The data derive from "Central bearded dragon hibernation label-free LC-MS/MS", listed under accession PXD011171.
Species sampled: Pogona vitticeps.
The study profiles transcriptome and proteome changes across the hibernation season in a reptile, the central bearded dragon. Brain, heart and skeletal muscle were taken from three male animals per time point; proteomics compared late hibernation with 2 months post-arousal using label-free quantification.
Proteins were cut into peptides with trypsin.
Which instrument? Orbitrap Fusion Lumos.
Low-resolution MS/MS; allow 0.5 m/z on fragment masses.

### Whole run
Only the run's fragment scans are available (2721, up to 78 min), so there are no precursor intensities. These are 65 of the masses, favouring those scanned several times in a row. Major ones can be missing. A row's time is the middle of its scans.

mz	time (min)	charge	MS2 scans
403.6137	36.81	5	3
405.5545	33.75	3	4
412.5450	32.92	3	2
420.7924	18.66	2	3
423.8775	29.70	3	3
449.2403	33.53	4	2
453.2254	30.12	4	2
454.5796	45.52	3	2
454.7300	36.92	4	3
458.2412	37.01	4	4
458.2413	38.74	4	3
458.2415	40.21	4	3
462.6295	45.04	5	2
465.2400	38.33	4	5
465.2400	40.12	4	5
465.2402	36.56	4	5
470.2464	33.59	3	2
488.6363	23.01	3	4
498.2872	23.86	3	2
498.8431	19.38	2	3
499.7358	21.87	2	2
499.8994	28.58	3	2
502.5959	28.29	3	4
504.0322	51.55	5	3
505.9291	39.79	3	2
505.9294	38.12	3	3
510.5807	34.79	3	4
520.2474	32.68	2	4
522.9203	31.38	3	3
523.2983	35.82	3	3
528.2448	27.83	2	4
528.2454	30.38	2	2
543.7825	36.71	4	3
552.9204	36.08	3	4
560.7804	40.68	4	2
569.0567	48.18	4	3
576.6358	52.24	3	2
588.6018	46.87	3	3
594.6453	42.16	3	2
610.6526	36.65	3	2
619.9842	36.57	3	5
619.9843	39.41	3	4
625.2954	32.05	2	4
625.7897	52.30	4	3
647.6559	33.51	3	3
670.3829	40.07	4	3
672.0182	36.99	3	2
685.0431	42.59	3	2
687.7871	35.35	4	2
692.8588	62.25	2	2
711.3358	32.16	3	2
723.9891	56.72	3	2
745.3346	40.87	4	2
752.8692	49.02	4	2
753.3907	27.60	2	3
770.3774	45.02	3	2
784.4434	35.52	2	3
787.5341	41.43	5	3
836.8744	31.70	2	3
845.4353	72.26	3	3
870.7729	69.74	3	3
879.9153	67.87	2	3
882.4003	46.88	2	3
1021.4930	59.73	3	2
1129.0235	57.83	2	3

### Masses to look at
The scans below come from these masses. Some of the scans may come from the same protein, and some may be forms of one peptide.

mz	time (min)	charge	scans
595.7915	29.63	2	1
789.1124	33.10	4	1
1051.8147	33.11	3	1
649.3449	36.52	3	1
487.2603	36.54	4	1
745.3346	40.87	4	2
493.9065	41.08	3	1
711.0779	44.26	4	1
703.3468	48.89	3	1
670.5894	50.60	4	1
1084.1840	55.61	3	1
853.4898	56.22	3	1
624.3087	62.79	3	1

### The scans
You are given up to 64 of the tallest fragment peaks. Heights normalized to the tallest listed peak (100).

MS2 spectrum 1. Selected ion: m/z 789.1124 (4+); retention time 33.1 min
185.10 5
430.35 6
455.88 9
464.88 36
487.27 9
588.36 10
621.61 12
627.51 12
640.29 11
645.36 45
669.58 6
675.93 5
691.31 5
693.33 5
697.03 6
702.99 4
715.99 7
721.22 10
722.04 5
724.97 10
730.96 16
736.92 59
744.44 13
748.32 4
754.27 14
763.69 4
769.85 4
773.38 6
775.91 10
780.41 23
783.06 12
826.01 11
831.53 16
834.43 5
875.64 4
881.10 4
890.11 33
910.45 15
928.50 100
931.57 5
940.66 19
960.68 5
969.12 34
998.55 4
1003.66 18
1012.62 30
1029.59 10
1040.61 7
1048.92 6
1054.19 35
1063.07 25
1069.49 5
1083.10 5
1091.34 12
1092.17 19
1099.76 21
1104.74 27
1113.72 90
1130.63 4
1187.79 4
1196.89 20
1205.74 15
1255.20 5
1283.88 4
Sequence: SEDNQERSRTGSESSQTGSTTPSVGTGPTGR
Confidence: near certain
Other contenders: -
From: Eukaryotic translation initiation factor 4B (EIF4B, A0A6J0SHE3)
Identified fragments:
487.27: y5
588.36: y6
645.36: y7
744.44: y8
831.53: y9
928.50: y10
464.88: y10^2
1029.59: y11
1130.63: y12
736.92: y23^3
826.01: b15^2
890.11: b16^2
940.66: b17^2
969.12: b18^2
1063.07: b20^2
1113.72: b21^2
1205.74: b23^2
1255.20: b24^2
1283.88: b25^2
910.45: y10-H2O
881.10: b16-H2O^2
931.57: b17-H2O^2
1003.66: b19-H2O^2
1054.19: b20-H2O^2
627.51: b17^3 or y7-H2O
1012.62: b19^2 or y11-NH3
1104.74: y23^2 or b21-H2O^2
1196.89: b23-H2O^2 or b23-NH3^2

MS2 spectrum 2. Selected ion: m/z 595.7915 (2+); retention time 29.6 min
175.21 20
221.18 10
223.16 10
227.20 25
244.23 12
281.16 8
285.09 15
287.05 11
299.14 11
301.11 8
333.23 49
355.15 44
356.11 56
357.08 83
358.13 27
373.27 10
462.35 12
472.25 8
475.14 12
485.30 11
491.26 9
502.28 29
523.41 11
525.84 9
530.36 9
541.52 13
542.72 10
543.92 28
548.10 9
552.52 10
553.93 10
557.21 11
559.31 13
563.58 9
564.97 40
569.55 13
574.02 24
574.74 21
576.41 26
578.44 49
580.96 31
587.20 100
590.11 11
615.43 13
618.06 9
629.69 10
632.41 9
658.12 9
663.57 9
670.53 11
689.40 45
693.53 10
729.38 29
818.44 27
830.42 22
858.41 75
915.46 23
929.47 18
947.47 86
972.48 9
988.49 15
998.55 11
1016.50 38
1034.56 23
Sequence: SREELNEGTR
Confidence: near certain
Other contenders: -
From: Trimeric intracellular cation channel type A (TMEM38A, A0A6J0SKH7)
Identified fragments:
175.21: y1
333.23: y3
462.35: y4
576.41: y5
689.40: y6
818.44: y7
947.47: y8
552.52: y9^2
244.23: b2
373.27: b3
502.28: b4
615.43: b5
729.38: b6
858.41: b7
915.46: b8
1016.50: b9
559.31: y5-NH3
929.47: y8-H2O
227.20: b2-NH3
355.15: b3-H2O
485.30: b4-NH3
998.55: b9-H2O
587.20: precursor-H2O^2

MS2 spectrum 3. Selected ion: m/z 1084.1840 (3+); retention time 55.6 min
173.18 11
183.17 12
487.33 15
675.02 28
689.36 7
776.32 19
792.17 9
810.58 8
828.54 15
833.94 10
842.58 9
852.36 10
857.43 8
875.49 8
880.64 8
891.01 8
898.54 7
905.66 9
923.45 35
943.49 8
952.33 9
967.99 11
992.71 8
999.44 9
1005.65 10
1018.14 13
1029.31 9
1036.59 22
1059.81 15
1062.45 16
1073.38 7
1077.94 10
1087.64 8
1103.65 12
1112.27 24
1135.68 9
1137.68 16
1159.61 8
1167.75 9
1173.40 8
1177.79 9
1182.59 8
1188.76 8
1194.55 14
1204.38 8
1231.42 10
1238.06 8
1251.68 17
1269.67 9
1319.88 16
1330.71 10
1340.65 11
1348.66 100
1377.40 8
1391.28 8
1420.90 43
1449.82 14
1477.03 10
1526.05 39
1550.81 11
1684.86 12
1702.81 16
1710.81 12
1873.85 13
Sequence: TVPISDSSQLPHDYC(cam)TTPGGTLFSTTPGGTR
Confidence: near certain
Other contenders: -
From: Eukaryotic translation initiation factor 4E-binding protein 2 (EIF4EBP2, A0A6J0SQZ0)
Identified fragments:
487.33: y5
689.36: y7
776.32: y8
923.45: y9
1036.59: y10
1137.68: y11
1194.55: y12
1251.68: y13
1348.66: y14
675.02: y14^2
1449.82: y15
1550.81: y16
1710.81: y17
1873.85: y18
1112.27: y21^2
1319.88: y25^2
1377.40: y26^2
1420.90: y27^2
1477.03: y28^2
1526.05: y29^2
952.33: b17^2
1029.31: b19^2
1238.06: b23^2
1330.71: y14-H2O
1159.61: y22-H2O^2
183.17: b2-H2O
898.54: b9-NH3
173.18: a2

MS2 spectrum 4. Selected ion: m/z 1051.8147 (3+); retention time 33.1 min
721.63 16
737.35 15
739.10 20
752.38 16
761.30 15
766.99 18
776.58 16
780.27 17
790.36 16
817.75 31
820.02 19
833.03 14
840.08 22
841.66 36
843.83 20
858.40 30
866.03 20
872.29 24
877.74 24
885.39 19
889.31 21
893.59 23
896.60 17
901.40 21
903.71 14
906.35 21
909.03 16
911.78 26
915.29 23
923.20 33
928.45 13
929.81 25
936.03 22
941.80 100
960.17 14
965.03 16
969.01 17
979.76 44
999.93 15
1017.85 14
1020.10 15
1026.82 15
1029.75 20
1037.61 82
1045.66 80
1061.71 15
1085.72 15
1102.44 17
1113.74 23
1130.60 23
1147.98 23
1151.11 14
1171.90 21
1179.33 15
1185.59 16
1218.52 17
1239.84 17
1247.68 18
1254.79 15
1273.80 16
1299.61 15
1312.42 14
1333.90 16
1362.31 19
Same neutral mass as scan 1, at another charge and at about the same time. Recurring here: that scan's b21^2, y10 and y12.
Sequence: SEDNQERSRTGSESSQTGSTTPSVGTGPTGR
Confidence: very likely
Other contenders: -
From: Eukaryotic translation initiation factor 4B (EIF4B, A0A6J0SHE3)
Identified fragments:
928.45: y10
1130.60: y12
752.38: y16^2
1026.82: y22^2
1147.98: y24^2
817.75: y25^3
941.80: y28^3
979.76: y29^3
1102.44: b9
1113.74: b21^2

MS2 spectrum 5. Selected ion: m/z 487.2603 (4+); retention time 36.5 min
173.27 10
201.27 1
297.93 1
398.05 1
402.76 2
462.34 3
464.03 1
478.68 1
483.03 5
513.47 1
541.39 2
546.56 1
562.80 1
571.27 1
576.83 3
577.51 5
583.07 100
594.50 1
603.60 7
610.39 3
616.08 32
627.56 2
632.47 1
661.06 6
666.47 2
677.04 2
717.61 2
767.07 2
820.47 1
Sequence: TVGRVIDNDRPEGSKFR
Confidence: near certain
Other contenders: -
From: Cadherin-13 (CDH13, A0A6J0UAB1)
Identified fragments:
661.06: y11^2
583.07: y15^3
616.08: y16^3
173.27: a2
483.03: precursor-H2O^4

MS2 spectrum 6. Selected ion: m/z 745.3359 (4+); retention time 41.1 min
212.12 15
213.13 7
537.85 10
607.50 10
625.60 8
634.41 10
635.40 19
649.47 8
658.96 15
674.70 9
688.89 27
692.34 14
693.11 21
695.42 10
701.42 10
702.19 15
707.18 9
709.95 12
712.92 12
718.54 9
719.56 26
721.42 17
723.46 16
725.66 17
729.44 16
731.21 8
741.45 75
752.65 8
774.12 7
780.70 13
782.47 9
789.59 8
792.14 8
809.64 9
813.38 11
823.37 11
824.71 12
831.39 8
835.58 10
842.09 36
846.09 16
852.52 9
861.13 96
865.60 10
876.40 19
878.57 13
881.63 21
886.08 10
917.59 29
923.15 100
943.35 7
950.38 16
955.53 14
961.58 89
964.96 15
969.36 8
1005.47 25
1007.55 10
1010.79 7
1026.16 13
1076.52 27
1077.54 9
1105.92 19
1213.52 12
Sequence: no confident match

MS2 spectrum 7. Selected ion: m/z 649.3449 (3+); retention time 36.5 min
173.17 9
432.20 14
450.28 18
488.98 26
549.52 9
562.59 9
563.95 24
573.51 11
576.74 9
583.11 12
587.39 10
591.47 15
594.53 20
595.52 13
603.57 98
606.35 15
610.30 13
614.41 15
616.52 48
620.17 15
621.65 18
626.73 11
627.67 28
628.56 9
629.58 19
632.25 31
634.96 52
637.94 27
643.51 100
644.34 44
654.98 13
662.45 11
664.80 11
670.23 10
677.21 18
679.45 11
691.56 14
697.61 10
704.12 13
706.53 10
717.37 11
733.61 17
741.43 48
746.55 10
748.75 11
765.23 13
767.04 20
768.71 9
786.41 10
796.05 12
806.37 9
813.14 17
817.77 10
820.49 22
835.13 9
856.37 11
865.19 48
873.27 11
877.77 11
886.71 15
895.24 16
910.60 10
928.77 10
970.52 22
Sequence: TVGRVIDNDRPEGSKFR
Confidence: near certain
Other contenders: -
From: Cadherin-13 (CDH13, A0A6J0UAB1)
Identified fragments:
450.28: y3
820.49: y7
488.98: y8^2
603.57: y10^2
717.37: y12^2
767.04: y13^2
741.43: b7
970.52: b9
813.14: b15^2
886.71: b16^2
173.17: a2
563.95: b10^2 or y14^3
643.51: precursor-H2O^3

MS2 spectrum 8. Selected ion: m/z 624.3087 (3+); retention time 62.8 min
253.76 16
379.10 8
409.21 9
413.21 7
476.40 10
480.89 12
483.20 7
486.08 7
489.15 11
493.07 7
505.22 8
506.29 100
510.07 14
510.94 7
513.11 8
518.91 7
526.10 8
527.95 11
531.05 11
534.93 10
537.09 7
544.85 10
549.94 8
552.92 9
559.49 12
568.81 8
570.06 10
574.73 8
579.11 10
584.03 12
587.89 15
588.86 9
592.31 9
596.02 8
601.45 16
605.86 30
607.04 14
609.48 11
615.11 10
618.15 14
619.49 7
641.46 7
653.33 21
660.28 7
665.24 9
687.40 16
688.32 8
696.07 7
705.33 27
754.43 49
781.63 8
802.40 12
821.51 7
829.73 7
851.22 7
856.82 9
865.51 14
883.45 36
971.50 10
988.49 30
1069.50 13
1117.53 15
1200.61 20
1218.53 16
Sequence: KFDLNSPWETFPAYR
Confidence: near certain
Other contenders: -
From: NADH dehydrogenase [ubiquinone] iron-sulfur protein 3, mitochondrial (NDUFS3, A0A6J0UAU7)
Identified fragments:
409.21: y3
506.29: y4
253.76: y4^2
653.33: y5
754.43: y6
883.45: y7
1069.50: y8
584.03: y9^2
705.33: b6
802.40: b7
988.49: b8
1117.53: b9
559.49: b9^2
1218.53: b10
574.73: y9-H2O^2
687.40: b6-H2O
971.50: b8-NH3
1200.61: b10-H2O

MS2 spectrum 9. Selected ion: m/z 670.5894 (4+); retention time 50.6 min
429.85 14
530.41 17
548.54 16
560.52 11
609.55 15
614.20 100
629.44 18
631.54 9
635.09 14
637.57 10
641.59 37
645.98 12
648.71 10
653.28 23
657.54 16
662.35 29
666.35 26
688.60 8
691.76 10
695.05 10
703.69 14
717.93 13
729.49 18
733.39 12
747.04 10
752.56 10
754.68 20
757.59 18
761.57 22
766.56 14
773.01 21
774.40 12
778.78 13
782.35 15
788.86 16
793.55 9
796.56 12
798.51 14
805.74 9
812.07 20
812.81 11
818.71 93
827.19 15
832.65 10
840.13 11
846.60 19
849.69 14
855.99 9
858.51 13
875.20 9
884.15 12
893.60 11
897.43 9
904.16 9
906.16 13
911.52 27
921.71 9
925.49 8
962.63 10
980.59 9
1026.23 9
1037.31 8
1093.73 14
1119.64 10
Sequence: VQHELDDAEERADIAETQVNKLR
Confidence: near certain
Other contenders: -
From: a variant or close relative of Myosin-6 (LOC110087834, A0ABM5EJ37)
Identified fragments:
530.41: y4
629.44: y5
858.51: y7
1093.73: y19^2
911.52: b16^2
641.59: b17^3
1026.23: b18^2
429.85: y11^3 or y7^2
757.59: y6 or y13^2
666.35: precursor-H2O^4

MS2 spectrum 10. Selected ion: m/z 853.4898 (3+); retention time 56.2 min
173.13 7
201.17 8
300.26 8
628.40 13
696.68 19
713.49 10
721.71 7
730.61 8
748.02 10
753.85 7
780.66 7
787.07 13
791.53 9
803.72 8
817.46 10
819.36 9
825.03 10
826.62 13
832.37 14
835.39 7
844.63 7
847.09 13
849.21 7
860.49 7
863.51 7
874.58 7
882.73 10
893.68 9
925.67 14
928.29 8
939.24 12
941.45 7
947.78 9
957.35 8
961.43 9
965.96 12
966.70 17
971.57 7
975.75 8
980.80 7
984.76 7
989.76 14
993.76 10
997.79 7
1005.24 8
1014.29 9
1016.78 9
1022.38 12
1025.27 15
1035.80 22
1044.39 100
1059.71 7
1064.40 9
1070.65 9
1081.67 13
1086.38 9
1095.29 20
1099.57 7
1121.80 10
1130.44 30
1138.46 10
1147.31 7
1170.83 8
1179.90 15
Sequence: SIVATPILIPENQRPPFPRTVGR
Confidence: very likely
Other contenders: -
From: Cadherin-13 (CDH13, A0A6J0UAB1)
Identified fragments:
832.37: y7
882.73: y15^2
939.24: y16^2
1044.39: y18^2
696.68: y18^3
1130.44: y20^2
753.85: y20^3
1179.90: y21^2
787.07: y21^3
201.17: b2
300.26: b3
1064.40: b19^2
1170.83: y21-H2O^2
173.13: a2

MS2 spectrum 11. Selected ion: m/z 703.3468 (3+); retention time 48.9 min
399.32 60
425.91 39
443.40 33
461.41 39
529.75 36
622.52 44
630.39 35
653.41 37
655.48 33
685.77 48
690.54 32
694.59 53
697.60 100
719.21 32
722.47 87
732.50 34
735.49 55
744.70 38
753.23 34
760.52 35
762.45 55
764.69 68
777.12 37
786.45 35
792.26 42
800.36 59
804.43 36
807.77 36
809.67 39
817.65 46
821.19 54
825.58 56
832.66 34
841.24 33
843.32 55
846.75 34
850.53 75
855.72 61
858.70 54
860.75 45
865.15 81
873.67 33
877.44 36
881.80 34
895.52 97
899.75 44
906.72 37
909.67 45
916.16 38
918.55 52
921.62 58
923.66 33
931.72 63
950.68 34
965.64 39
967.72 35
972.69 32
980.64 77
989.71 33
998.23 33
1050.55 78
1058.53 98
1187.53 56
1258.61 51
Sequence: RELPPEQAEYC(cam)ISRMTK
Confidence: near certain
Other contenders: -
From: Alpha-actinin-3 (ACTN3, A0A6J0V847)
Identified fragments:
622.52: y5
735.49: y6
895.52: y7
1058.53: y8
529.75: y8^2
1187.53: y9
1258.61: y10
855.72: y14^2
399.32: b3
722.47: b6
850.53: b7
425.91: b7^2
921.62: b8
461.41: b8^2
1050.55: b9
697.60: precursor-H2O^3

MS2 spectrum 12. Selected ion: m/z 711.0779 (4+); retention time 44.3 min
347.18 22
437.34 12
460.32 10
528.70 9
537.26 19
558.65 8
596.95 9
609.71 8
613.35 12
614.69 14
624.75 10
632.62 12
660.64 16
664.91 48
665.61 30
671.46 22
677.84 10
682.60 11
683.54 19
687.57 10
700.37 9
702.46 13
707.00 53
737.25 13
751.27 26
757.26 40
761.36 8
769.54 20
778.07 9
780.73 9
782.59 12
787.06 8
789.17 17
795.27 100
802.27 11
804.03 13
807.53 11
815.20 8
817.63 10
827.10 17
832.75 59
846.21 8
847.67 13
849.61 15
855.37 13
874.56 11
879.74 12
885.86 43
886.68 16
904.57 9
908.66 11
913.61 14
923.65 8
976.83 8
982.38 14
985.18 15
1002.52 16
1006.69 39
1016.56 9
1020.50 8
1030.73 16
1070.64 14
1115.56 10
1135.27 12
Sequence: DAC(cam)IIEKGEENC(cam)GHLIEAHKAC(cam)MR
Confidence: near certain
Other contenders: -
From: Cytochrome c oxidase copper chaperone (COX17, A0A6J0TGD8)
Identified fragments:
537.26: y4
1002.52: y8
1115.56: y9
683.54: y11^2
913.61: y15^2
609.71: y15^3
1006.69: y17^2
1070.64: y18^2
1135.27: y19^2
757.26: y19^3
832.75: y21^3
885.86: y22^3
347.18: b3
460.32: b4
702.46: b6
1016.56: b9
807.53: b14^2
985.18: b17^2
1020.50: b18^2
707.00: precursor-H2O^4

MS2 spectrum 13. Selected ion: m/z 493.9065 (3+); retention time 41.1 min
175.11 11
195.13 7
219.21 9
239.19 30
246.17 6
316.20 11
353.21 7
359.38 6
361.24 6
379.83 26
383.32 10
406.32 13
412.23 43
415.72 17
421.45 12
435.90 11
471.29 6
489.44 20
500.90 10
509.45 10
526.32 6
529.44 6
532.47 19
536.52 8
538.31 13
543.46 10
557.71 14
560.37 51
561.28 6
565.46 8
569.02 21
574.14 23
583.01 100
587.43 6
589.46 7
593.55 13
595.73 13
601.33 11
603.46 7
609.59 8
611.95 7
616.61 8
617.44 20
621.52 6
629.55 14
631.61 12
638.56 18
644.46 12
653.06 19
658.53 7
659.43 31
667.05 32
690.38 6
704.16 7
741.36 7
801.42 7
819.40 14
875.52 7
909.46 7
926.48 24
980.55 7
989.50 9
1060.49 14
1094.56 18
Sequence: not identified

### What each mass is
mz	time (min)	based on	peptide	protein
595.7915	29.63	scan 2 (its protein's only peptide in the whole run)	SREELNEGTR	TMEM38A (rests on one peptide)
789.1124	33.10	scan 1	SEDNQERSRTGSESSQTGSTTPSVGTGPTGR	EIF4B
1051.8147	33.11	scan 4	SEDNQERSRTGSESSQTGSTTPSVGTGPTGR	EIF4B
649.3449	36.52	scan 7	TVGRVIDNDRPEGSKFR	CDH13
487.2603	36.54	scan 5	TVGRVIDNDRPEGSKFR	CDH13
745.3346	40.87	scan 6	unassigned	-
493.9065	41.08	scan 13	unassigned	-
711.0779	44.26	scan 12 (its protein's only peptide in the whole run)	DAC(cam)IIEKGEENC(cam)GHLIEAHKAC(cam)MR	COX17 (rests on one peptide)
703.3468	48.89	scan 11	RELPPEQAEYC(cam)ISRMTK	ACTN3
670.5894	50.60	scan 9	VQHELDDAEERADIAETQVNKLR	a variant or close relative of Myosin-6 (A0ABM5EJ37)
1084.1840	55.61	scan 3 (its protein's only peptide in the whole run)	TVPISDSSQLPHDYC(cam)TTPGGTLFSTTPGGTR	EIF4EBP2 (rests on one peptide)
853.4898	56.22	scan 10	SIVATPILIPENQRPPFPRTVGR	CDH13
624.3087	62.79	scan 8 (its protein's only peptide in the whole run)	KFDLNSPWETFPAYR	NDUFS3 (rests on one peptide)

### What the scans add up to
- Scans 5, 7 and 10: 2 peptides of Cadherin-13 (CDH13, A0A6J0UAB1). These scans cover residues 140-175 of its 712 residues.